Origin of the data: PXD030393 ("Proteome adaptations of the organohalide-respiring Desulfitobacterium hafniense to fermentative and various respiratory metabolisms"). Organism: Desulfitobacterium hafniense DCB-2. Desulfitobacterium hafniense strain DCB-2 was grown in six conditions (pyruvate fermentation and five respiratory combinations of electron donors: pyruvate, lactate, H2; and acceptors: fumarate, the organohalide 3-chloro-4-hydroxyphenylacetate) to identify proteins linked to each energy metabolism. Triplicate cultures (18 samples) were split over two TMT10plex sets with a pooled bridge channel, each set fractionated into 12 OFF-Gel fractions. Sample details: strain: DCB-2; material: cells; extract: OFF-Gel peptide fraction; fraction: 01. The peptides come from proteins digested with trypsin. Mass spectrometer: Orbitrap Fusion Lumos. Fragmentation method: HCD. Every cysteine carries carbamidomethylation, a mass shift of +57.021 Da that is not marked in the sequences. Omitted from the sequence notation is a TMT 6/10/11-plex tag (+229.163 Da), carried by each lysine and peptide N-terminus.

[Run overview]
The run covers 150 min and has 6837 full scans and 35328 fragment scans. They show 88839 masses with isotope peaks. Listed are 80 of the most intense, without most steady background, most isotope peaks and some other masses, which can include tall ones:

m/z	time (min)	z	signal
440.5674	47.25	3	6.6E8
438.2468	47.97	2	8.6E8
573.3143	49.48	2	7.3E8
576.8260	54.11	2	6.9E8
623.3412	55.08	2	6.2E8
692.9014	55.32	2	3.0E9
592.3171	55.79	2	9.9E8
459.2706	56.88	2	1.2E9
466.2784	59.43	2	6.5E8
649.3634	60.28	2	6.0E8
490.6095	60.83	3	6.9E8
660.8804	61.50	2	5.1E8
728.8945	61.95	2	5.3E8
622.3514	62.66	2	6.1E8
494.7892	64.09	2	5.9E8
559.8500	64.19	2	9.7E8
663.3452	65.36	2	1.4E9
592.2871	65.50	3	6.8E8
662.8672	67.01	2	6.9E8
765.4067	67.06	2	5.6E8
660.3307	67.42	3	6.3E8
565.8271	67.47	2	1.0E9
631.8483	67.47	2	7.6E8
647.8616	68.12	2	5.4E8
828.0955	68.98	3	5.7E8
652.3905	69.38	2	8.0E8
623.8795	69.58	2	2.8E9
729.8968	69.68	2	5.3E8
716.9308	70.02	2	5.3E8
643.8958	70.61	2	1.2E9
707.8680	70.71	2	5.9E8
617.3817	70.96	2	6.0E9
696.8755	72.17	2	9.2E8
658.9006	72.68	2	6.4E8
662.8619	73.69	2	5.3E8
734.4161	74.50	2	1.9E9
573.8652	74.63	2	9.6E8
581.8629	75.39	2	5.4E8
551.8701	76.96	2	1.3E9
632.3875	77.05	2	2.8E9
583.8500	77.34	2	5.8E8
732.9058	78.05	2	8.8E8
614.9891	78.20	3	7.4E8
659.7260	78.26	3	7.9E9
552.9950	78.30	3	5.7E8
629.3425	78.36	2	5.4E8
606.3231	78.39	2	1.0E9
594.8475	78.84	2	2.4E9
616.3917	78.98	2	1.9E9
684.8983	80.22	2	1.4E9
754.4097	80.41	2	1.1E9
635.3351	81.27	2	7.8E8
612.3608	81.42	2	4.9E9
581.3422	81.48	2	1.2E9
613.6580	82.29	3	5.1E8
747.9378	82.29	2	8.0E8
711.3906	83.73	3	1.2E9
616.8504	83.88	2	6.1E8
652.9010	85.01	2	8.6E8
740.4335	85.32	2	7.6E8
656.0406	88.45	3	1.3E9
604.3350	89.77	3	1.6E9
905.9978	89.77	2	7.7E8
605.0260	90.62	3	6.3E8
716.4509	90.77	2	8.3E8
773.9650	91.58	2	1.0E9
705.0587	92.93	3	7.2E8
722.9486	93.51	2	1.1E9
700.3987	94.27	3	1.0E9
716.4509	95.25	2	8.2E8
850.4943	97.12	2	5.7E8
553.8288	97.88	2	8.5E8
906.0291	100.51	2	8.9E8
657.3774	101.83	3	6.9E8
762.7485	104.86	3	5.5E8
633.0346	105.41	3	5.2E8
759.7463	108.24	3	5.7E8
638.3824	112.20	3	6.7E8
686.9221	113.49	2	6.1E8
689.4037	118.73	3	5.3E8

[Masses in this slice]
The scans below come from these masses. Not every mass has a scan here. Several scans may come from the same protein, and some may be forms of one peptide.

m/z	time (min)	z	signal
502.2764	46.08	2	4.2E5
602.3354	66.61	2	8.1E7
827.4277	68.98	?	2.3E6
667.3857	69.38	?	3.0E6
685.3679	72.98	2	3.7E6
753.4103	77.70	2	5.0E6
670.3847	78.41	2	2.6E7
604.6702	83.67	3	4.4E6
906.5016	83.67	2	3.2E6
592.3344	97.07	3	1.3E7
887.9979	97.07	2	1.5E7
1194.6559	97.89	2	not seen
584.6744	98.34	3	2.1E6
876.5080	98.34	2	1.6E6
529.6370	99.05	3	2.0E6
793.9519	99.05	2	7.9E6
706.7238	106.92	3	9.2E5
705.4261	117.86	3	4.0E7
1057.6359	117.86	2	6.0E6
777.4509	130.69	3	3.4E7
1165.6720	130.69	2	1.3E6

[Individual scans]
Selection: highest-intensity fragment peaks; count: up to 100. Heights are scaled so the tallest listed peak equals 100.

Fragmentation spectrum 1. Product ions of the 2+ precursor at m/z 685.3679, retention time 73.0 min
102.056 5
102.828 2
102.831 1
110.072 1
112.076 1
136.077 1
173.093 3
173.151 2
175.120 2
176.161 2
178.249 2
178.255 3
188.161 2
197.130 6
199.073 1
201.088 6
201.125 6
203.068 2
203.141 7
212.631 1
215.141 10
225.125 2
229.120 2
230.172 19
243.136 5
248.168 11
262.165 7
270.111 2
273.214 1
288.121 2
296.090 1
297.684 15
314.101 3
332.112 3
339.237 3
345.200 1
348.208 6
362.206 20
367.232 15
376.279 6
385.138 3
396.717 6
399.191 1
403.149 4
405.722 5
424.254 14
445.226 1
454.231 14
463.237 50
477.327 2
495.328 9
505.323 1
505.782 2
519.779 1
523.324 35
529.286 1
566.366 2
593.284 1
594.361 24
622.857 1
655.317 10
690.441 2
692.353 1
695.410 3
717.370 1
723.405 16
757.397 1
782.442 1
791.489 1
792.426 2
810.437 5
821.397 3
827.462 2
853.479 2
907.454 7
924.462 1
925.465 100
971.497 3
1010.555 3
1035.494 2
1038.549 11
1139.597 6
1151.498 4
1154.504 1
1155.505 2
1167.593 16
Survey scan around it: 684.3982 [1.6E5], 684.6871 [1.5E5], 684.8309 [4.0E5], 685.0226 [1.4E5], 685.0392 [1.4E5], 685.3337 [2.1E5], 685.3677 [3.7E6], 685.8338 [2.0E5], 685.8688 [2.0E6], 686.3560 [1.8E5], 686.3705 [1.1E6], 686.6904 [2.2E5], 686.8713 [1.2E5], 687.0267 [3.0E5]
Proposed peptides: {"HGVAESDIEIA": 0.99}
Peak labels: [(925.465, "b7"), (463.237, "b7++"), (523.324, "b3"), (594.361, "b4"), (362.206, "b5++"), (230.172, "cleaved tag"), (1167.593, "b9"), (723.405, "b5"), (367.232, "b1"), (424.254, "b2"), (454.231, "b7-H2O++"), (1038.549, "b8"), (215.141, "int IE-CO"), (495.328, "a3"), (203.141, "y2"), (907.454, "b7-H2O"), (1139.597, "a9"), (396.717, "b6-H2O++"), (201.125, "int DI-CO"), (201.088, "int AE"), (102.056, "imm(E)"), (405.722, "b6++"), (243.136, "int IE"), (810.437, "b6"), (403.149, "int AESD"), (339.237, "a1"), (314.101, "int ESD-H2O"), (695.410, "a5"), (1010.555, "a8"), (332.112, "int ESD"), (173.093, "int AE-CO"), (792.426, "b6-H2O"), (566.366, "a4"), (288.121, "int AES"), (229.120, "int DI"), (203.068, "int SD"), (270.111, "int AES-H2O"), (225.125, "int IE-H2O"), (110.072, "imm(H)"), (519.779, "b8++"), (782.442, "a6")]

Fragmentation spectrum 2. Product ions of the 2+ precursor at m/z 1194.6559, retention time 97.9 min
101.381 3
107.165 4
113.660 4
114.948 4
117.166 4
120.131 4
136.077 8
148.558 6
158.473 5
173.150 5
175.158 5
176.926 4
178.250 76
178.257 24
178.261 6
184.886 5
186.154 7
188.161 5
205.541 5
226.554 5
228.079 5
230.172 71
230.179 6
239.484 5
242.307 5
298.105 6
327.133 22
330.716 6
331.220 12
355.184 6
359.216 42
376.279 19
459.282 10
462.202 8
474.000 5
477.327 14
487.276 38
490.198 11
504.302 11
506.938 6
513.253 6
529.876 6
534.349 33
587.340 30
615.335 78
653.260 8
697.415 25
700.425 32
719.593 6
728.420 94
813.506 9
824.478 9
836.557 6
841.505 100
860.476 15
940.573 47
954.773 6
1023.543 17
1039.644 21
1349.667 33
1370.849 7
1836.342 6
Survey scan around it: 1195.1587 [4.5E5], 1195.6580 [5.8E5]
Proposed peptides: {"EQQLIVVPNDYYYGTK": 0.99}
Peak labels: [(841.505, "b5"), (728.420, "b4"), (615.335, "b3"), (230.172, "cleaved tag"), (940.573, "b6"), (359.216, "b1"), (487.276, "b2"), (534.349, "y3"), (1349.667, "y9"), (700.425, "a4"), (587.340, "a3"), (697.415, "y4"), (327.133, "int PND"), (1039.644, "b7"), (376.279, "y1"), (1023.543, "y6"), (860.476, "y5"), (477.327, "y2"), (331.220, "a1"), (490.198, "int YYY"), (459.282, "a2"), (813.506, "a5"), (824.478, "b5-NH3"), (653.260, "int PNDYY"), (136.077, "imm(Y)")]

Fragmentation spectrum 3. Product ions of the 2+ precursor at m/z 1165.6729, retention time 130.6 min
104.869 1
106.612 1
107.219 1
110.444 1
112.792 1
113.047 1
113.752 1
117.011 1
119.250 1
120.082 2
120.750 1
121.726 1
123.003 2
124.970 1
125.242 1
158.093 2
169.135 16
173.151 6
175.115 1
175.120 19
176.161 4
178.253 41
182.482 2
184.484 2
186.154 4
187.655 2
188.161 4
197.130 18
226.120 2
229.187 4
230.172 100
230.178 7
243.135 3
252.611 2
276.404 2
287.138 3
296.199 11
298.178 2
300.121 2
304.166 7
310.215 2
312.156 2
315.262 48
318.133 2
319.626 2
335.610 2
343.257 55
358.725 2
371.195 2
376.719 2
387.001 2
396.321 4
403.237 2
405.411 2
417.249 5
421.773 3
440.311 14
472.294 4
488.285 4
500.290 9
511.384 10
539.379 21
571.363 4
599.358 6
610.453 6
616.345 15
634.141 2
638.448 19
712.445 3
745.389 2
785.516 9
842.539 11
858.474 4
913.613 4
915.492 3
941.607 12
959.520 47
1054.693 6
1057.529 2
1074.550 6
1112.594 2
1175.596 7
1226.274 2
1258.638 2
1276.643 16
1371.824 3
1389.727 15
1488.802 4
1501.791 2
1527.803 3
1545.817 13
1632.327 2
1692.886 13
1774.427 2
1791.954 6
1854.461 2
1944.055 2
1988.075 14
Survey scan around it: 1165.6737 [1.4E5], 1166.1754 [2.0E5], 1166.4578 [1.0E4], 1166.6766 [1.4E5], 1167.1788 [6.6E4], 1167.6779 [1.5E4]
Proposed peptides: {"LPVVFGVLTTDTIEQAIER": 0.99}
Peak labels: [(230.172, "cleaved tag"), (343.257, "b1"), (315.262, "a1"), (959.520, "y8"), (539.379, "b3"), (175.120, "y1"), (638.448, "b4"), (197.130, "int PV"), (169.135, "int PV-CO"), (1276.643, "y11"), (1389.727, "y12"), (616.345, "y5"), (1988.075, "y18"), (440.311, "b2"), (1545.817, "y14"), (1692.886, "y15"), (941.607, "b7"), (296.199, "int PVV"), (842.539, "b6"), (511.384, "a3"), (785.516, "b5"), (500.290, "int PVVFG"), (1175.596, "y10"), (304.166, "y2"), (610.453, "a4"), (599.358, "int PVVFGV"), (1074.550, "y9"), (1791.954, "y16"), (1054.693, "b8"), (417.249, "y3"), (858.474, "y7"), (1488.802, "y13"), (913.613, "a7"), (488.285, "y4"), (1527.803, "y14-H2O"), (243.135, "int IE"), (1371.824, "b11"), (287.138, "y2-NH3"), (1057.529, "y9-NH3"), (1258.638, "y11-H2O"), (745.389, "y6"), (403.237, "int VVFG"), (158.093, "y1-NH3"), (371.195, "int IEQ"), (318.133, "int TTD"), (300.121, "int TTD-H2O"), (120.082, "imm(F)")]

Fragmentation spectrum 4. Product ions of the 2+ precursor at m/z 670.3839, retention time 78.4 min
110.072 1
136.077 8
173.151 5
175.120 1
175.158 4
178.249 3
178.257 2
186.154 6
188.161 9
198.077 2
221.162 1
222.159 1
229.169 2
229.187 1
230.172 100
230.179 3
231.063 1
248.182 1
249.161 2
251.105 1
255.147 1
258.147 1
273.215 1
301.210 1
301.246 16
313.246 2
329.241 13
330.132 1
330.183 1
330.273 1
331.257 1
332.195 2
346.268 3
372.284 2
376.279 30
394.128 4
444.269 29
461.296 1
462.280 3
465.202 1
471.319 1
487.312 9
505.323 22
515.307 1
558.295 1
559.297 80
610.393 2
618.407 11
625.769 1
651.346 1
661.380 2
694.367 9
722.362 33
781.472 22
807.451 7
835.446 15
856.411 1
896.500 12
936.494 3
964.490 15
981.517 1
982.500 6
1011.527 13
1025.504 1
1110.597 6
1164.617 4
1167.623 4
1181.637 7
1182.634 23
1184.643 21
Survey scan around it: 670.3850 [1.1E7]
Proposed peptides: {"VDDYIEK": 0.99}
Peak labels: [(230.172, "cleaved tag"), (559.297, "b3"), (722.362, "b4"), (376.279, "y1"), (444.269, "b2"), (781.472, "y4"), (505.323, "y2"), (301.246, "a1"), (835.446, "b5"), (964.490, "b6"), (1011.527, "y6"), (329.241, "b1"), (896.500, "y5"), (618.407, "y3"), (487.312, "y2-H2O"), (694.367, "a4"), (136.077, "imm(Y)"), (807.451, "a5"), (394.128, "int DDY"), (936.494, "a6"), (661.380, "precursor-H2O++"), (231.063, "int DD")]

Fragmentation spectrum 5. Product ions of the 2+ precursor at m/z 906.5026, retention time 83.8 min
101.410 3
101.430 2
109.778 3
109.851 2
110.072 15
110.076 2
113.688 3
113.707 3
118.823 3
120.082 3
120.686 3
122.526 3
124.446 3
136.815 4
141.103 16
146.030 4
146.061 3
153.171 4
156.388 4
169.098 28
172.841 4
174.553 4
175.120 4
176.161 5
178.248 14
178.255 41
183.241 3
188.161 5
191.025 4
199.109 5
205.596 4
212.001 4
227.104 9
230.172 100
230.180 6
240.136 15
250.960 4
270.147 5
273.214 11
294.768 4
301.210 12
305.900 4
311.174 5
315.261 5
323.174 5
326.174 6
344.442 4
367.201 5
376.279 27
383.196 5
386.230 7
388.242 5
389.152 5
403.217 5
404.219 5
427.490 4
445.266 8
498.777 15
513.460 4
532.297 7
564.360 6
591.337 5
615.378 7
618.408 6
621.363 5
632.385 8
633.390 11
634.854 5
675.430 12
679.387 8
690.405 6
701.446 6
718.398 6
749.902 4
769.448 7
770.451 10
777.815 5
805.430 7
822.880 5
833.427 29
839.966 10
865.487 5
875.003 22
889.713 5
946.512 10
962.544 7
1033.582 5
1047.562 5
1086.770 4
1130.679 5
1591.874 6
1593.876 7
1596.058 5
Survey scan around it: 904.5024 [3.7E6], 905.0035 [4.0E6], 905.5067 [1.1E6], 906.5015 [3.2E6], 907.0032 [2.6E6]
Proposed peptides: {"ASGSSVDLTM(ox)LEK": 0.99}
Peak labels: [(230.172, "cleaved tag"), (833.427, "b7"), (376.279, "y1"), (301.210, "b1"), (273.214, "a1"), (946.512, "b8"), (445.266, "b3"), (532.297, "b4"), (962.544, "y6-NH3"), (805.430, "a7"), (701.446, "y4-CH4SO"), (718.398, "b6"), (618.408, "y3"), (690.405, "a6"), (1047.562, "b9"), (388.242, "b2")]

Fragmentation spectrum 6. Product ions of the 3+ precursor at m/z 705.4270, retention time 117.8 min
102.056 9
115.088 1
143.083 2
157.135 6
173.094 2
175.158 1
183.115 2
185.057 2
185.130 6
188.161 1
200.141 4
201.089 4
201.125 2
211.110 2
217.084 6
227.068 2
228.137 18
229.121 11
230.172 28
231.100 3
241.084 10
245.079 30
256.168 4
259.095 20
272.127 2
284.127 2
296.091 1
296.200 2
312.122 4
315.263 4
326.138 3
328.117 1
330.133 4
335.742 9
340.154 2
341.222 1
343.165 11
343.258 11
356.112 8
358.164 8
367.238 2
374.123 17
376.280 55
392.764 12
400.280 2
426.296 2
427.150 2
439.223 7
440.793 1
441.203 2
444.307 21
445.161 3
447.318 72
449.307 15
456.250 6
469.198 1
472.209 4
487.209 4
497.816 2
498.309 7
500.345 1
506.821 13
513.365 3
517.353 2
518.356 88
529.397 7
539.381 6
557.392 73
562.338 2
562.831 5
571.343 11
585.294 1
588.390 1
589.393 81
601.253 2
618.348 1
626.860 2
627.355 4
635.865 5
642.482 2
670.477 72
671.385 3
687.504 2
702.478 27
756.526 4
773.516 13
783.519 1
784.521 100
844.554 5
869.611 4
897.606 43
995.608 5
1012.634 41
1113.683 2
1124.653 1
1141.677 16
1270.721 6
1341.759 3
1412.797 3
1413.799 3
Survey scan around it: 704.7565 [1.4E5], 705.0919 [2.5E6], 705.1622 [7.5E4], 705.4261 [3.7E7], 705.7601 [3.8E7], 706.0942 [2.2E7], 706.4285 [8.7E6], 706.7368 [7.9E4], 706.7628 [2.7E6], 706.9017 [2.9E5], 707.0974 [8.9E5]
Proposed peptides: {"ITILNLDEEAALAAAK": 0.99}
Peak labels: [(784.521, "b5"), (518.356, "y3"), (589.393, "y4"), (557.392, "b3"), (447.318, "y2"), (670.477, "b4"), (376.280, "y1"), (897.606, "b6"), (1012.634, "b7"), (245.079, "int DE"), (230.172, "cleaved tag"), (702.478, "y5"), (444.307, "b2"), (259.095, "int EE"), (228.137, "int LN"), (374.123, "int DEE"), (1141.677, "b8"), (773.516, "y6"), (343.258, "b1"), (343.165, "int NLD"), (229.121, "int LD"), (241.084, "int EE-H2O"), (102.056, "imm(E)"), (358.164, "int LDE"), (356.112, "int DEE-H2O"), (529.397, "a3"), (185.130, "int AL"), (217.084, "int DE-CO"), (1270.721, "b9"), (539.381, "b3-H2O"), (157.135, "int AL-CO"), (456.250, "int LNLD"), (995.608, "b7-NH3"), (844.554, "y7"), (256.168, "int AAL"), (315.263, "a1"), (200.141, "int LN-CO"), (330.133, "int EEA"), (312.122, "int EEA-H2O"), (756.526, "a5"), (472.209, "int NLDE"), (201.089, "int EA"), (487.209, "int LDEE"), (869.611, "a6"), (1341.759, "b10"), (1413.799, "b11 iso1"), (445.161, "int DEEA"), (231.100, "int EE-CO"), (1412.797, "b11"), (426.296, "b2-H2O"), (642.482, "a4"), (201.125, "int LD-CO"), (173.094, "int EA-CO"), (143.083, "int AA"), (1113.683, "a8"), (272.127, "int EAA"), (227.068, "int DE-H2O"), (340.154, "int LDE-H2O"), (341.222, "int ILN"), (1124.653, "b8-NH3"), (500.345, "y3-H2O"), (115.088, "int AA-CO")]

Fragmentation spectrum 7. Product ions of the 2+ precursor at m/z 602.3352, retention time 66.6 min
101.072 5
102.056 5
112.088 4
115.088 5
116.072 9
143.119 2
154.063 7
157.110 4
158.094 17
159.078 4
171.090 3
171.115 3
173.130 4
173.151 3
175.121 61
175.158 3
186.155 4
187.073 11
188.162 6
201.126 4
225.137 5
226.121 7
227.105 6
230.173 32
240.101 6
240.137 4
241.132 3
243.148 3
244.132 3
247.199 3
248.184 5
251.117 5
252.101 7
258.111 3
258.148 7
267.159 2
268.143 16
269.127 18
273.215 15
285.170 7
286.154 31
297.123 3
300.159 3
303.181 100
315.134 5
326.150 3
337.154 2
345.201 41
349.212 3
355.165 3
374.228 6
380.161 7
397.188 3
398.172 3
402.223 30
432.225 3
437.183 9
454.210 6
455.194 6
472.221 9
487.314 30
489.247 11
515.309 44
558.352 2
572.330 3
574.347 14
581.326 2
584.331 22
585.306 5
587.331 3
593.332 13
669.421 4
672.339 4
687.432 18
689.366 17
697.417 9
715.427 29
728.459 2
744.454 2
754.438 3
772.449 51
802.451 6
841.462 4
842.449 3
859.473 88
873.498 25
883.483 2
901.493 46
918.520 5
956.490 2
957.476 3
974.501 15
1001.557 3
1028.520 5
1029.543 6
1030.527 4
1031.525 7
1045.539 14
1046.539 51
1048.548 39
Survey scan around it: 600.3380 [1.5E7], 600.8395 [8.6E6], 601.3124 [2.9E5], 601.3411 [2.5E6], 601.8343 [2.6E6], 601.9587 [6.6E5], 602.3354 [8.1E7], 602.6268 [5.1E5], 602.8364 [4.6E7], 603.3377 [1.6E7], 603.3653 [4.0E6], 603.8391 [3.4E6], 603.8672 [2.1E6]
Proposed peptides: {"DGLSLGEQR": 0.99}
Peak labels: [(303.181, "y2"), (859.473, "y8"), (175.121, "y1"), (772.449, "b6"), (901.493, "b7"), (515.309, "b3"), (345.201, "b1"), (230.173, "cleaved tag"), (286.154, "y2-NH3"), (487.314, "a3"), (402.223, "b2"), (715.427, "b5"), (873.498, "a7"), (584.331, "b4-H2O"), (687.432, "a5"), (689.366, "y6"), (158.094, "y1-NH3"), (593.332, "precursor-H2O++"), (187.073, "int GE"), (489.247, "y4"), (697.417, "b5-H2O"), (472.221, "y4-NH3"), (258.148, "int GLS"), (285.170, "y2-H2O"), (240.101, "int EQ-H2O"), (374.228, "a2"), (802.451, "y7"), (102.056, "imm(E)"), (585.306, "y5-NH3"), (315.134, "int GEQ"), (101.072, "imm(Q)"), (159.078, "int GE-CO"), (841.462, "y8-H2O"), (173.130, "int LS-CO"), (112.088, "imm(R-NH3)"), (201.126, "int LS"), (672.339, "y6-NH3"), (157.110, "y1-H2O"), (240.137, "int GLS-H2O"), (842.449, "y8-NH3"), (754.438, "b6-H2O"), (171.115, "int GL"), (297.123, "int GEQ-H2O"), (300.159, "int LGE"), (258.111, "int EQ"), (432.225, "y3"), (143.119, "int GL-CO"), (883.483, "b7-H2O"), (744.454, "a6")]

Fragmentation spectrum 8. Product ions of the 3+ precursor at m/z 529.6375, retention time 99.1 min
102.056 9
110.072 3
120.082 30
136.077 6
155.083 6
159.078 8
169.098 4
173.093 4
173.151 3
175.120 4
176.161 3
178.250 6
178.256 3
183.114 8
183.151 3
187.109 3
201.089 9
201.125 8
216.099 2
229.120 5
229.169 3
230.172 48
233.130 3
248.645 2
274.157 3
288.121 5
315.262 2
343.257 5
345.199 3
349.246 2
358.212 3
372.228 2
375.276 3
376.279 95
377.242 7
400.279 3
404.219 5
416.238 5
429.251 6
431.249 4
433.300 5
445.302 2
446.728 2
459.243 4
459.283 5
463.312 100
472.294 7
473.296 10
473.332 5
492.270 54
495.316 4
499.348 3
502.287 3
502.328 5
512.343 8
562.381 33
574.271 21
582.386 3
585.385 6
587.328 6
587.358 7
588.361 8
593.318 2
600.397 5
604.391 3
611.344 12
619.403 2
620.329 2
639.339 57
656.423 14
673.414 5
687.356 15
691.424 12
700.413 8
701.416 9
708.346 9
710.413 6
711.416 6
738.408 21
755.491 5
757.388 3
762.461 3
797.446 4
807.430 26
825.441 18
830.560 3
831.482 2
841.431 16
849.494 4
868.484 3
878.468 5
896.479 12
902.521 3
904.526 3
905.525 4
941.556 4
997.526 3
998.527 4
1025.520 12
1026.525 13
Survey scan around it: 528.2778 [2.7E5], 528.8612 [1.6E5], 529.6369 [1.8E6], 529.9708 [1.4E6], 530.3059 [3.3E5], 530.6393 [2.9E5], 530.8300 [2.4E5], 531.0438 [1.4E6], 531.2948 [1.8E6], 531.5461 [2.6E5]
Proposed peptides: {"FDFVSAEVSK": 0.99}
Peak labels: [(463.312, "y2"), (376.279, "y1"), (639.339, "b3"), (492.270, "b2"), (230.172, "cleaved tag"), (562.381, "y3"), (120.082, "imm(F)"), (807.430, "b5-H2O"), (738.408, "b4"), (825.441, "b5"), (1026.525, "b7 iso1"), (691.424, "y4"), (611.344, "a3"), (1025.520, "b7"), (896.479, "b6"), (102.056, "imm(E)"), (201.089, "int AE"), (201.125, "int EV-CO"), (159.078, "int SA"), (377.242, "b1"), (710.413, "a4"), (288.121, "int SAE"), (673.414, "y4-H2O"), (229.120, "int EV"), (878.468, "b6-H2O"), (849.494, "y6"), (173.093, "int AE-CO"), (169.098, "int VS-H2O"), (797.446, "a5"), (868.484, "a6"), (762.461, "y5"), (187.109, "int VS"), (997.526, "a7"), (349.246, "a1"), (831.482, "y6-H2O"), (445.302, "y2-H2O")]

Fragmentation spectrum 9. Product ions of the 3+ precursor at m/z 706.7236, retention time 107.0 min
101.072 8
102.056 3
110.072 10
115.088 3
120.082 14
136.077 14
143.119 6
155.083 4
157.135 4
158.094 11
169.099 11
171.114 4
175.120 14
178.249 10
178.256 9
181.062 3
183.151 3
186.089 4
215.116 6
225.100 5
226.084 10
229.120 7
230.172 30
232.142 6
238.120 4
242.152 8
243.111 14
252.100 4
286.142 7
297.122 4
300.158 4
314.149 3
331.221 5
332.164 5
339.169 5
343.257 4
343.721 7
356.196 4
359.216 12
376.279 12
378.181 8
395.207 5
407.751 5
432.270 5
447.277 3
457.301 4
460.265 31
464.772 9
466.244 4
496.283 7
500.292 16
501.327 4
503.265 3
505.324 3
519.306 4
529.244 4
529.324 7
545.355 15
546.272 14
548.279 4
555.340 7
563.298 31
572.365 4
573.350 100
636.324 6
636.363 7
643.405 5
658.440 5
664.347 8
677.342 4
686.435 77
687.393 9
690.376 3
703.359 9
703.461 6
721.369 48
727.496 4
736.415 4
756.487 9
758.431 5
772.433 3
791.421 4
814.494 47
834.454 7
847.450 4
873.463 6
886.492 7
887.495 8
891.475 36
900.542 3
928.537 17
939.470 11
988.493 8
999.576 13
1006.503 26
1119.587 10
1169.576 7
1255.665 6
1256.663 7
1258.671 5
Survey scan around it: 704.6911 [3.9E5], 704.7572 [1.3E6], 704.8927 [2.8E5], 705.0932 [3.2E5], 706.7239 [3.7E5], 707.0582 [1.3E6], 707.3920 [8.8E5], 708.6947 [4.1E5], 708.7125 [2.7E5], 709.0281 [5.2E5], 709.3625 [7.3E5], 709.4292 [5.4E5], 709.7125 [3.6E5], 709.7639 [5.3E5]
Proposed peptides: {"ETIIQNALN(deam)GIGTPAYGR": 0.99}
Peak labels: [(573.350, "b3"), (686.435, "b4"), (721.369, "y7"), (814.494, "b5"), (891.475, "y9"), (460.265, "b2"), (563.298, "y5"), (230.172, "cleaved tag"), (1006.503, "y10"), (928.537, "b6"), (545.355, "a3"), (243.111, "int QN"), (546.272, "y5-NH3"), (136.077, "imm(Y)"), (175.120, "y1"), (999.576, "b7"), (359.216, "b1"), (158.094, "y1-NH3"), (169.099, "int PA"), (1119.587, "y11"), (703.359, "y7-H2O"), (378.181, "y3-NH3"), (101.072, "imm(Q)"), (664.347, "y6"), (988.493, "y10-H2O"), (242.152, "int IQ"), (834.454, "y8"), (555.340, "b3-H2O"), (229.120, "int LN(deam)"), (286.142, "int LN(deam)G"), (143.119, "int GI-CO"), (232.142, "y2"), (873.463, "y9-H2O"), (215.116, "y2-NH3"), (332.164, "int PAY"), (395.207, "y3"), (658.440, "a4"), (432.270, "a2"), (331.221, "a1"), (466.244, "y4"), (356.196, "int IQN"), (300.158, "int ALN(deam)"), (171.114, "int GI"), (186.089, "int NA"), (900.542, "a6"), (102.056, "imm(E)"), (314.149, "int QNA")]

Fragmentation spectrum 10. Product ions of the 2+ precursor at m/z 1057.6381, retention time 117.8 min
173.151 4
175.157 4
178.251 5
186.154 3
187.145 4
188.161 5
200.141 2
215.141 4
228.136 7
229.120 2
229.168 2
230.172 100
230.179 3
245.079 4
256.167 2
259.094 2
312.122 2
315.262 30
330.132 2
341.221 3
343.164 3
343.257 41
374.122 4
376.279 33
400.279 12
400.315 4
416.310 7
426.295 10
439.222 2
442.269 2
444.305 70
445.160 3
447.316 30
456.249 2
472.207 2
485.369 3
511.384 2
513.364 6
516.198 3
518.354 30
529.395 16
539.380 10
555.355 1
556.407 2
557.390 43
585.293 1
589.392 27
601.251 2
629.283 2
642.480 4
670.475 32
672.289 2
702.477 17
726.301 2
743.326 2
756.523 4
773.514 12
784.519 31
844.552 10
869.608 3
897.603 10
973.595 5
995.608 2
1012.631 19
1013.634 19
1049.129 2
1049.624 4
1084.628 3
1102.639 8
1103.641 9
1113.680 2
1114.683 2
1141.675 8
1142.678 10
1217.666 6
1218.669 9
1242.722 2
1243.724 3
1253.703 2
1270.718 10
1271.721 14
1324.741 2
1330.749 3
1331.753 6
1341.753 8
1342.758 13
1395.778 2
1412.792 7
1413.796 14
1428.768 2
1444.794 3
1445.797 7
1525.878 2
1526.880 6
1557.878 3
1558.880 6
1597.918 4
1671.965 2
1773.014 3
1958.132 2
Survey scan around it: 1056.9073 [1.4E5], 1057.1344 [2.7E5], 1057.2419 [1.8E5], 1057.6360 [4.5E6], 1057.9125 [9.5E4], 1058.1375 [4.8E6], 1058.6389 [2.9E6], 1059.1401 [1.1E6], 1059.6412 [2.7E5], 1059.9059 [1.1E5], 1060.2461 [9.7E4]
The same neutral mass as scan 6, in a different charge state and at about the same time. Recurring here: scan 6's b11, y1, y2, y3, y4, y5, y6 and y7.
Proposed peptides: {"ITILNLDEEAALAAAK": 0.99}
Peak labels: [(230.172, "cleaved tag"), (444.305, "b2"), (557.390, "b3"), (343.257, "b1"), (376.279, "y1"), (670.475, "b4"), (784.519, "b5"), (447.316, "y2"), (315.262, "a1"), (518.354, "y3"), (589.392, "y4"), (1013.634, "b7 iso1"), (1012.631, "b7"), (702.477, "y5"), (529.395, "a3"), (1271.721, "b9 iso1"), (1342.758, "b10 iso1"), (773.514, "y6"), (844.552, "y7"), (897.603, "b6"), (1270.718, "b9"), (1142.678, "b8 iso1"), (426.295, "b2-H2O"), (539.380, "b3-H2O"), (1103.641, "y9 iso1"), (1102.639, "y9"), (1341.753, "b10"), (1141.675, "b8"), (1412.792, "b11"), (228.136, "int LN"), (416.310, "a2"), (1217.666, "y10"), (973.595, "y8"), (642.480, "a4"), (187.145, "int TI-CO"), (756.523, "a5"), (245.079, "int DE"), (374.122, "int DEE"), (215.141, "int TI"), (1049.624, "precursor-NH3++ iso1"), (1330.749, "y11"), (1444.794, "y12"), (445.160, "int DEEA"), (343.164, "int NLD"), (1243.724, "a9 iso1"), (1557.878, "y13"), (1084.628, "y9-H2O"), (869.608, "a6"), (341.221, "int ILN"), (456.249, "int LNLD"), (256.167, "int AAL"), (1525.878, "b12"), (472.207, "int NLDE"), (1395.778, "b11-NH3"), (259.094, "int EE"), (995.608, "b7-NH3"), (1253.703, "b9-NH3"), (1114.683, "a8 iso1"), (1113.680, "a8"), (200.141, "int LN-CO"), (1242.722, "a9"), (1049.129, "precursor-NH3++"), (312.122, "int EEA-H2O"), (330.132, "int EEA"), (1324.741, "b10-NH3"), (442.269, "int TILN"), (229.120, "int LD")]

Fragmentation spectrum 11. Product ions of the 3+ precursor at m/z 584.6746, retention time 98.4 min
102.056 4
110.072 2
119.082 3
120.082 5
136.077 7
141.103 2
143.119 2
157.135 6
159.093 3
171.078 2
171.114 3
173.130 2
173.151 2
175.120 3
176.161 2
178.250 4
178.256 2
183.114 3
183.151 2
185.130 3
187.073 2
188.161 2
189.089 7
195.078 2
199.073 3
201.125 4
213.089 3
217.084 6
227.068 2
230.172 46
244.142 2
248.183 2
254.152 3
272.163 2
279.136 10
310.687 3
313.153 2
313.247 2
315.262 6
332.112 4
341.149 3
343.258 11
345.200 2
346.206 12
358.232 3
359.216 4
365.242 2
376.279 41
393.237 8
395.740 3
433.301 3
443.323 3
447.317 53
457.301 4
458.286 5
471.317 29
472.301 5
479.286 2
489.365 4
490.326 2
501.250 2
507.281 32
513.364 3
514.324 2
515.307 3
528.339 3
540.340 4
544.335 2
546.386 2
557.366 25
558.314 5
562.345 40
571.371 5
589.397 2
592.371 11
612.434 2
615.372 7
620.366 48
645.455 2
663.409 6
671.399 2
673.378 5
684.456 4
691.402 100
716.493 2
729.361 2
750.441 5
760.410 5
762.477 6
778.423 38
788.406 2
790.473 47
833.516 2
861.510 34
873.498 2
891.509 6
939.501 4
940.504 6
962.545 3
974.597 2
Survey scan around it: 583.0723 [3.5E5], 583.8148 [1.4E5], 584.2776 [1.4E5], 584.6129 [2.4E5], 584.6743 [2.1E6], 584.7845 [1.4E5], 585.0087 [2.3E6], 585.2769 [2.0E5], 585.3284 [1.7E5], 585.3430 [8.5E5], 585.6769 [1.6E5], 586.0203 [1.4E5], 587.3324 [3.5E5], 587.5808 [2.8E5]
Proposed peptides: {"YNLAVALSEDAK": 0.99}
Peak labels: [(691.402, "b4"), (447.317, "y2"), (620.366, "b3"), (790.473, "b5"), (230.172, "cleaved tag"), (376.279, "y1"), (562.345, "y3"), (778.423, "y5"), (861.510, "b6"), (507.281, "b2"), (592.371, "a3"), (393.237, "b1"), (136.077, "imm(Y)"), (189.089, "int SE-CO"), (157.135, "int LA-CO"), (891.509, "y6"), (663.409, "a4"), (762.477, "a5"), (217.084, "int SE"), (760.410, "y5-H2O"), (558.314, "y9-NH3++"), (673.378, "y4-H2O"), (332.112, "int SED"), (102.056, "imm(E)"), (201.125, "int LS"), (254.152, "int ALS-H2O"), (962.545, "y7"), (199.073, "int SE-H2O"), (185.130, "int LA"), (171.114, "int AV"), (183.114, "int LS-H2O"), (479.286, "a2"), (365.242, "a1"), (544.335, "y3-H2O"), (833.516, "a6"), (272.163, "int ALS"), (143.119, "int AV-CO"), (974.597, "b7"), (187.073, "int DA"), (173.130, "int LS-CO"), (873.498, "y6-H2O")]

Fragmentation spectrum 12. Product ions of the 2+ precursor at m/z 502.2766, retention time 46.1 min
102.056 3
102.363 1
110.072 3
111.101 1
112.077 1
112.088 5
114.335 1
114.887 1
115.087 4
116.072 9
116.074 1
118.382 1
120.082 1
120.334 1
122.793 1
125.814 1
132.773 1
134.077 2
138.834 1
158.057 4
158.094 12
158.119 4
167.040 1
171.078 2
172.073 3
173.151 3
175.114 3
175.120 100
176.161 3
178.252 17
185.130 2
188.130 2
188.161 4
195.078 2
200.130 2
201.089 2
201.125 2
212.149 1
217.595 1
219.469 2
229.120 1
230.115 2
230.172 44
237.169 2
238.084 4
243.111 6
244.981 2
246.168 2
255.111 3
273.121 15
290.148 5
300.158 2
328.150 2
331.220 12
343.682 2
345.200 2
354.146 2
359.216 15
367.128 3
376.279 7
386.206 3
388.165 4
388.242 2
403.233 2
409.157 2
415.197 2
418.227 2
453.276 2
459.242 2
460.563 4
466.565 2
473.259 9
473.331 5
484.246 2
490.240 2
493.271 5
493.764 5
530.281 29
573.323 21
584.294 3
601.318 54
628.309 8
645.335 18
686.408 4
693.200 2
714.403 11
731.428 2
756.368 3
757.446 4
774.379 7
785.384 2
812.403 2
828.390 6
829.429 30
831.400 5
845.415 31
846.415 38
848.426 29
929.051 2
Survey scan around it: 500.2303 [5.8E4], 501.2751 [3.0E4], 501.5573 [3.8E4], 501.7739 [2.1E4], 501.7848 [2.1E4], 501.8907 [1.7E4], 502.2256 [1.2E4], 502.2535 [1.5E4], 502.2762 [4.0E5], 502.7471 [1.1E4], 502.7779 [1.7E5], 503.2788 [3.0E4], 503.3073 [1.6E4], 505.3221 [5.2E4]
Proposed peptides: {"ENGALDR": 0.99}
Peak labels: [(175.120, "y1"), (601.318, "b4"), (230.172, "cleaved tag"), (829.429, "b6"), (530.281, "b3"), (573.323, "a4"), (645.335, "y6"), (273.121, "y2-NH3"), (359.216, "b1"), (158.094, "y1-NH3"), (331.220, "a1"), (714.403, "b5"), (473.259, "b2"), (628.309, "y6-NH3"), (243.111, "int NGA"), (493.271, "precursor-H2O++"), (290.148, "y2"), (493.764, "precursor-NH3++"), (112.088, "imm(R-NH3)"), (686.408, "a5"), (386.206, "y3-NH3"), (172.073, "int NG"), (584.294, "b4-NH3"), (102.056, "imm(E)"), (201.125, "int LD-CO"), (812.403, "b6-NH3"), (403.233, "y3"), (185.130, "int AL"), (300.158, "int ALD"), (229.120, "int LD")]

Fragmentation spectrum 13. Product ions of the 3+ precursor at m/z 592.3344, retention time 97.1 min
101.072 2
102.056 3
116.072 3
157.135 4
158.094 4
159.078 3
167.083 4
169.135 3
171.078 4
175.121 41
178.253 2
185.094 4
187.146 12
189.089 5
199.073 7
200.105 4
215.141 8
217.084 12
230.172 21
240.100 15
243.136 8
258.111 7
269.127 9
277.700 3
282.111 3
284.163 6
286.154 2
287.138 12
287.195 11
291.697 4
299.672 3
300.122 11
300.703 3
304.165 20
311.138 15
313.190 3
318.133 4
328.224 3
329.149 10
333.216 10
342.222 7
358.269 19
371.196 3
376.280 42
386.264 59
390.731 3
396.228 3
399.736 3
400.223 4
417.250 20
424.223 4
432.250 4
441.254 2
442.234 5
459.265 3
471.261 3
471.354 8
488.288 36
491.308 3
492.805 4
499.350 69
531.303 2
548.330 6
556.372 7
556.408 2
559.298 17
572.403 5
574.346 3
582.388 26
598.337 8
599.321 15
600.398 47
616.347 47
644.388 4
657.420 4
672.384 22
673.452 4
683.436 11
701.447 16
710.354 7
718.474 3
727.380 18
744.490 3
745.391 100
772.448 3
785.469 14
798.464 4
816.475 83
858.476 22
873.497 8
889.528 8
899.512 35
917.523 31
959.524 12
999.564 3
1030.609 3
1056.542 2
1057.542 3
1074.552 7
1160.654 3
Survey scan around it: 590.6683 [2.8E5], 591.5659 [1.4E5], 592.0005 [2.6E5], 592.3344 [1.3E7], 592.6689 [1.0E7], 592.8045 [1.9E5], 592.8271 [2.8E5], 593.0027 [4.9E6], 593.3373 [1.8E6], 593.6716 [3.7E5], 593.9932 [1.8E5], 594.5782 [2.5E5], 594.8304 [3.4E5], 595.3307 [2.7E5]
Compared with scan 3, the neutral mass is about 555.35 Da lighter. Shared peaks include that scan's y2, y3, y4, y5, y6, y7, y8 and y9. Moved by the same mass: that scan's b6 to 287.195 (b1 here), b7 to 386.264 (b2 here), b8 to 499.350 (b3 here), b11 to 816.475 (b6 here).
Proposed peptides: {"GVLTTDTIEQAIER": 0.99}
Peak labels: [(745.391, "y6"), (816.475, "b6"), (499.350, "b3"), (386.264, "b2"), (616.347, "y5"), (600.398, "b4"), (175.121, "y1"), (488.288, "y4"), (899.512, "b7-H2O"), (917.523, "b7"), (582.388, "b4-H2O"), (858.476, "y7"), (230.172, "cleaved tag"), (304.165, "y2"), (417.250, "y3"), (358.269, "a2"), (727.380, "y6-H2O"), (701.447, "b5"), (240.100, "int EQ-H2O"), (599.321, "y5-NH3"), (311.138, "int EQA-H2O"), (187.146, "int LT-CO"), (217.084, "int TD"), (959.524, "y8"), (287.138, "y2-NH3"), (683.436, "b5-H2O"), (300.122, "int TTD-H2O"), (287.195, "b1"), (329.149, "int EQA"), (471.354, "a3"), (215.141, "int LT"), (243.136, "int IE"), (598.337, "y5-H2O"), (889.528, "a7"), (258.111, "int EQ"), (199.073, "int TD-H2O"), (1074.552, "y9"), (572.403, "a4"), (189.089, "int TD-CO"), (442.234, "int IEQA"), (158.094, "y1-NH3"), (200.105, "int QA"), (400.223, "y3-NH3"), (318.133, "int TTD"), (673.452, "a5"), (798.464, "b6-H2O"), (299.672, "y5-H2O++"), (102.056, "imm(E)"), (471.261, "y4-NH3"), (1030.609, "b8"), (313.190, "int QAI"), (371.196, "int IEQ"), (1057.542, "y9-H2O iso1"), (101.072, "imm(Q)"), (286.154, "y2-H2O"), (1056.542, "y9-H2O")]

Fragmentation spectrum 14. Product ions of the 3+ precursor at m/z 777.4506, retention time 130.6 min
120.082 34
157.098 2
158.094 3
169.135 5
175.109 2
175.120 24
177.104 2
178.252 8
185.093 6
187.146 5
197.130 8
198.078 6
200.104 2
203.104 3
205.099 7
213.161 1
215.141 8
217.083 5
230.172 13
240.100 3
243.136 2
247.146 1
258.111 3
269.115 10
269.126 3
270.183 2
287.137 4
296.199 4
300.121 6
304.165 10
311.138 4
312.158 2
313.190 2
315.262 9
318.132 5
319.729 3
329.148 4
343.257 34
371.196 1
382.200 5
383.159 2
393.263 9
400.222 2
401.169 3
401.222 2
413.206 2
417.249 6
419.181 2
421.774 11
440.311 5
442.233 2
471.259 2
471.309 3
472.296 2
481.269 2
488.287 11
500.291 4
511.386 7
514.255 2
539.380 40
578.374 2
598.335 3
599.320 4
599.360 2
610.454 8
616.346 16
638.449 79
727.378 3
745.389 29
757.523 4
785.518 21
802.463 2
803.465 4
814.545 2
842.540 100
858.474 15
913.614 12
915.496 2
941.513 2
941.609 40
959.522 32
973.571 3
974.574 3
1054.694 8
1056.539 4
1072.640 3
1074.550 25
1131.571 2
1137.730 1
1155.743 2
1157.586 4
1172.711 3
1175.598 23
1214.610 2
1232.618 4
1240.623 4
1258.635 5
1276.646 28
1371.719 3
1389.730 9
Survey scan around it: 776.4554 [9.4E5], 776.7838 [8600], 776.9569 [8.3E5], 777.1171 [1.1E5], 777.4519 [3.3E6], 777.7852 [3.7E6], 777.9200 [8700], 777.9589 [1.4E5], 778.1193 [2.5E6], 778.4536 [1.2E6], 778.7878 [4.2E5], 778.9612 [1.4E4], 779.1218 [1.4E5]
Same neutral mass as scan 3, at another charge and at about the same time. The peaks in common include scan 3's y5, y6, y7, y8, y9, y10, y11 and y12.
Proposed peptides: {"LPVVFGVLTTDTIEQAIER": 0.99}
Peak labels: [(842.540, "b6"), (638.449, "b4"), (539.380, "b3"), (941.609, "b7"), (343.257, "b1"), (120.082, "imm(F)"), (959.522, "y8"), (745.389, "y6"), (1276.646, "y11"), (1074.550, "y9"), (175.120, "y1"), (1175.598, "y10"), (785.518, "b5"), (616.346, "y5"), (858.474, "y7"), (230.172, "cleaved tag"), (913.614, "a7"), (488.287, "y4"), (304.165, "y2"), (315.262, "a1"), (1389.730, "y12"), (1054.694, "b8"), (610.454, "a4"), (215.141, "int LT"), (197.130, "int PV"), (511.386, "a3"), (205.099, "int FG"), (185.093, "int TT-H2O"), (417.249, "y3"), (300.121, "int TTD-H2O"), (187.146, "int LT-CO"), (217.083, "int TD"), (440.311, "b2"), (318.132, "int TTD"), (169.135, "int PV-CO"), (1258.635, "y11-H2O"), (296.199, "int PVV"), (500.291, "int PVVFG"), (287.137, "y2-NH3"), (311.138, "int EQA-H2O"), (1157.586, "y10-H2O"), (757.523, "a5"), (1056.539, "y9-H2O"), (329.148, "int EQA"), (599.320, "y5-NH3"), (727.378, "y6-H2O"), (240.100, "int EQ-H2O"), (1371.719, "y12-H2O"), (258.111, "int EQ"), (598.335, "y5-H2O"), (203.104, "int TT"), (158.094, "y1-NH3"), (419.181, "int TTDT"), (1155.743, "b9"), (243.136, "int IE"), (442.233, "int IEQA"), (175.109, "int TT-CO"), (400.222, "y3-NH3"), (599.360, "int PVVFGV"), (814.545, "a6"), (941.513, "y8-H2O"), (157.098, "int GV"), (270.183, "int GVL"), (177.104, "int FG-CO"), (313.190, "int QAI"), (200.104, "int QA"), (471.259, "y4-NH3"), (371.196, "int IEQ"), (213.161, "int VL"), (247.146, "int VF"), (1137.730, "b9-H2O")]

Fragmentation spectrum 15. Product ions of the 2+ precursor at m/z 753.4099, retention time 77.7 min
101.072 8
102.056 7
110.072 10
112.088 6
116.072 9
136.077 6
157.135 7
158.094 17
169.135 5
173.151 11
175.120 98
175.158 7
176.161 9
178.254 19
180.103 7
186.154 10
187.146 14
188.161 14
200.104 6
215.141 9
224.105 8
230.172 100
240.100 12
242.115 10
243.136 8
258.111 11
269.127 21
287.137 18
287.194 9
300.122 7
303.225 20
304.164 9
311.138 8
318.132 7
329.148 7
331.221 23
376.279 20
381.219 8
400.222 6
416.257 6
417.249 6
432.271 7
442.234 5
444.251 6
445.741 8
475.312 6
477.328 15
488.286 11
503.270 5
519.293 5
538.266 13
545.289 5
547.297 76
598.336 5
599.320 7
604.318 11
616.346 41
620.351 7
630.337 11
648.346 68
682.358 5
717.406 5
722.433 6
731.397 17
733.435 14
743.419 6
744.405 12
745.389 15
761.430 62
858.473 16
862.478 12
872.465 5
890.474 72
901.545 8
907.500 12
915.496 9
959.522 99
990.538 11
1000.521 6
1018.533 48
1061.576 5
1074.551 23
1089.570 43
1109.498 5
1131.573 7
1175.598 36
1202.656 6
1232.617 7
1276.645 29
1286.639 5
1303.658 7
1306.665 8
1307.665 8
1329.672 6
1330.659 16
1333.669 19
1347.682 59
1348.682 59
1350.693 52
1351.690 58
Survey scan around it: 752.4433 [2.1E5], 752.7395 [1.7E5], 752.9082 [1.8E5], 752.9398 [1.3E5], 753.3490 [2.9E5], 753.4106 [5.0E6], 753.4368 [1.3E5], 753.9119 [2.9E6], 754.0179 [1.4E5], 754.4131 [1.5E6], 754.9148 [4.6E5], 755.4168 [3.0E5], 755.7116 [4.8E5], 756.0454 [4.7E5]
Relative to scan 13, the neutral mass is about 269.18 Da lighter. Recurring here: scan 13's y2, y3, y4, y5, y6, y7, y8 and y9. Moved by the same mass: that scan's b4 to 331.221 (b1 here), b5 to 432.271 (b2 here), b6 to 547.297 (b3 here), b7 to 648.346 (b4 here), b8 to 761.430 (b5 here).
Proposed peptides: {"TTDTIEQAIER": 0.99}
Peak labels: [(230.172, "cleaved tag"), (959.522, "y8"), (175.120, "y1"), (547.297, "b3"), (890.474, "b6"), (648.346, "b4"), (761.430, "b5"), (1018.533, "b7"), (1089.570, "b8"), (616.346, "y5"), (1175.598, "y10"), (331.221, "b1"), (1074.551, "y9"), (303.225, "a1"), (287.137, "y2-NH3"), (158.094, "y1-NH3"), (858.473, "y7"), (745.389, "y6"), (187.146, "int TI-CO"), (733.435, "a5"), (744.405, "precursor-H2O++"), (862.478, "a6"), (240.100, "int EQ-H2O"), (630.337, "b4-H2O"), (488.286, "y4"), (258.111, "int EQ"), (990.538, "a7"), (304.164, "y2"), (215.141, "int TI"), (311.138, "int EQA-H2O"), (243.136, "int IE"), (101.072, "imm(Q)"), (102.056, "imm(E)"), (329.148, "int EQA"), (599.320, "y5-NH3"), (300.122, "int TDT-H2O"), (620.351, "a4"), (318.132, "int TDT"), (432.271, "b2"), (417.249, "y3"), (743.419, "b5-H2O"), (200.104, "int QA"), (1202.656, "b9"), (1000.521, "b7-H2O"), (400.222, "y3-NH3"), (112.088, "imm(R-NH3)"), (442.234, "int IEQA"), (872.465, "b6-H2O"), (1061.576, "a8"), (598.336, "y5-H2O")]

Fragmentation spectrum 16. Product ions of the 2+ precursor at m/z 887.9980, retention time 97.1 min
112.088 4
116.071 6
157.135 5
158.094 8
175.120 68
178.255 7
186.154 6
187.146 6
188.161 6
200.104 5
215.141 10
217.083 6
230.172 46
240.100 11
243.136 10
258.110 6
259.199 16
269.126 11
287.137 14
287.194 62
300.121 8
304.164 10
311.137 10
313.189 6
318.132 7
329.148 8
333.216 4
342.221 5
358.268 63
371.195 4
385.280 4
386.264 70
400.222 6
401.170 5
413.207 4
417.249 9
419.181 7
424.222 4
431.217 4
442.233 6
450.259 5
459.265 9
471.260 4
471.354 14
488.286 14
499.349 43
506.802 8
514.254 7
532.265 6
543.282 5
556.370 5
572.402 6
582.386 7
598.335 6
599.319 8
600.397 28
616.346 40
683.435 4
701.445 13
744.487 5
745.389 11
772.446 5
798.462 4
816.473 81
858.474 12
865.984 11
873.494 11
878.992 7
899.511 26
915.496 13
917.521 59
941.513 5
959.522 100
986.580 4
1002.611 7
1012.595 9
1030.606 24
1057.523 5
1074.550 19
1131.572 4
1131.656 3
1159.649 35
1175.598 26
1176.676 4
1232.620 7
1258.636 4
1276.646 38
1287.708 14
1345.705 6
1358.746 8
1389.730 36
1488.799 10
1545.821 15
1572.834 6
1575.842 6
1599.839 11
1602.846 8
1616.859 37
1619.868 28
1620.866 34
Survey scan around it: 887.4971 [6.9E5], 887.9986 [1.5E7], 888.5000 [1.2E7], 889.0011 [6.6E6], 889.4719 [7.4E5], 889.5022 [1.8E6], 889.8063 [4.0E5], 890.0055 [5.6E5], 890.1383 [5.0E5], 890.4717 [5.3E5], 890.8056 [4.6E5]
Same neutral mass as scan 13, in a different charge state and at about the same time. Recurring here: scan 13's y2, y3, y4, y5, y6, y7, y8 and y9.
Proposed peptides: {"GVLTTDTIEQAIER": 0.99}
Peak labels: [(959.522, "y8"), (816.473, "b6"), (386.264, "b2"), (175.120, "y1"), (358.268, "a2"), (287.194, "b1"), (917.521, "b7"), (230.172, "cleaved tag"), (499.349, "b3"), (616.346, "y5"), (1276.646, "y11"), (1389.730, "y12"), (1159.649, "b9"), (600.397, "b4"), (1175.598, "y10"), (899.511, "b7-H2O"), (1030.606, "b8"), (1074.550, "y9"), (259.199, "a1"), (287.137, "y2-NH3"), (488.286, "y4"), (471.354, "a3"), (1287.708, "b10"), (701.445, "b5"), (858.474, "y7"), (745.389, "y6"), (240.100, "int EQ-H2O"), (1488.799, "y13"), (304.164, "y2"), (311.137, "int EQA-H2O"), (243.136, "int IE"), (215.141, "int LT"), (417.249, "y3"), (1012.595, "b8-H2O"), (158.094, "y1-NH3"), (300.121, "int TTD-H2O"), (1358.746, "b11"), (329.148, "int EQA"), (599.319, "y5-NH3"), (878.992, "precursor-H2O++"), (582.386, "b4-H2O"), (318.132, "int TTD"), (1002.611, "a8"), (419.181, "int TTDT"), (442.233, "int IEQA"), (258.110, "int EQ"), (187.146, "int LT-CO"), (598.335, "y5-H2O"), (400.222, "y3-NH3"), (217.083, "int TD"), (313.189, "int QAI"), (572.402, "a4"), (1057.523, "y9-NH3"), (200.104, "int QA"), (941.513, "y8-H2O"), (683.435, "b5-H2O"), (471.260, "y4-NH3"), (798.462, "b6-H2O"), (431.217, "int LTTD"), (371.195, "int IEQ"), (112.088, "imm(R-NH3)"), (1258.636, "y11-H2O"), (1131.656, "a9")]

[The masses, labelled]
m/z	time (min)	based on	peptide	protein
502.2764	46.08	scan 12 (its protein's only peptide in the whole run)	ENGALDR	Iron-containing alcohol dehydrogenase (B8FSE8) (rests on one peptide)
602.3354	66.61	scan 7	DGLSLGEQR	Extracellular solute-binding protein family 5 (B8G1B3)
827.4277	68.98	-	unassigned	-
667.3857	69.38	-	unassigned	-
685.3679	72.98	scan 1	HGVAESDIEIA	ribH
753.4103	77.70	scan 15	TTDTIEQAIER	ribH
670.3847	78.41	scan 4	VDDYIEK	Extracellular solute-binding protein family 5 (B8G1B3)
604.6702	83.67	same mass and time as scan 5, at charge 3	ASGSSVDLTM(ox)LEK	Extracellular solute-binding protein family 5 (B8G1B3)
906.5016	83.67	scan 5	ASGSSVDLTM(ox)LEK	Extracellular solute-binding protein family 5 (B8G1B3)
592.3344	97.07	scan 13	GVLTTDTIEQAIER	ribH
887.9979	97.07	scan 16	GVLTTDTIEQAIER	ribH
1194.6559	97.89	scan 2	EQQLIVVPNDYYYGTK	Extracellular solute-binding protein family 5 (B8G1B3)
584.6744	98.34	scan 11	YNLAVALSEDAK	Extracellular solute-binding protein family 5 (B8G1B3)
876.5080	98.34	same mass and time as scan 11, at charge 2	YNLAVALSEDAK	Extracellular solute-binding protein family 5 (B8G1B3)
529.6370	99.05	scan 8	FDFVSAEVSK	ribH
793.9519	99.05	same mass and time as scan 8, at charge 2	FDFVSAEVSK	ribH
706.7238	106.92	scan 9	ETIIQNALN(deam)GIGTPAYGR	Extracellular solute-binding protein family 5 (B8G1B3)
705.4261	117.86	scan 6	ITILNLDEEAALAAAK	Extracellular solute-binding protein family 5 (B8G1B3)
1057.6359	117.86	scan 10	ITILNLDEEAALAAAK	Extracellular solute-binding protein family 5 (B8G1B3)
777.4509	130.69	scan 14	LPVVFGVLTTDTIEQAIER	ribH
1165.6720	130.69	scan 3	LPVVFGVLTTDTIEQAIER	ribH

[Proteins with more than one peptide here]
- Scans 1, 3, 8, 13, 14, 15 and 16: 5 peptides of 6,7-dimethyl-8-ribityllumazine synthase (ribH, B8FXB6). These scans cover residues 41-51, 89-98 and 109-127 of its 154 residues.
- Scans 2, 4, 5, 6, 7, 9, 10 and 11: 7 peptides of Extracellular solute-binding protein family 5 (Dhaf_1271, B8G1B3). These scans cover residues 129-141, 198-213, 219-234, 305-322, 381-392, 453-459 and 504-512 of its 533 residues.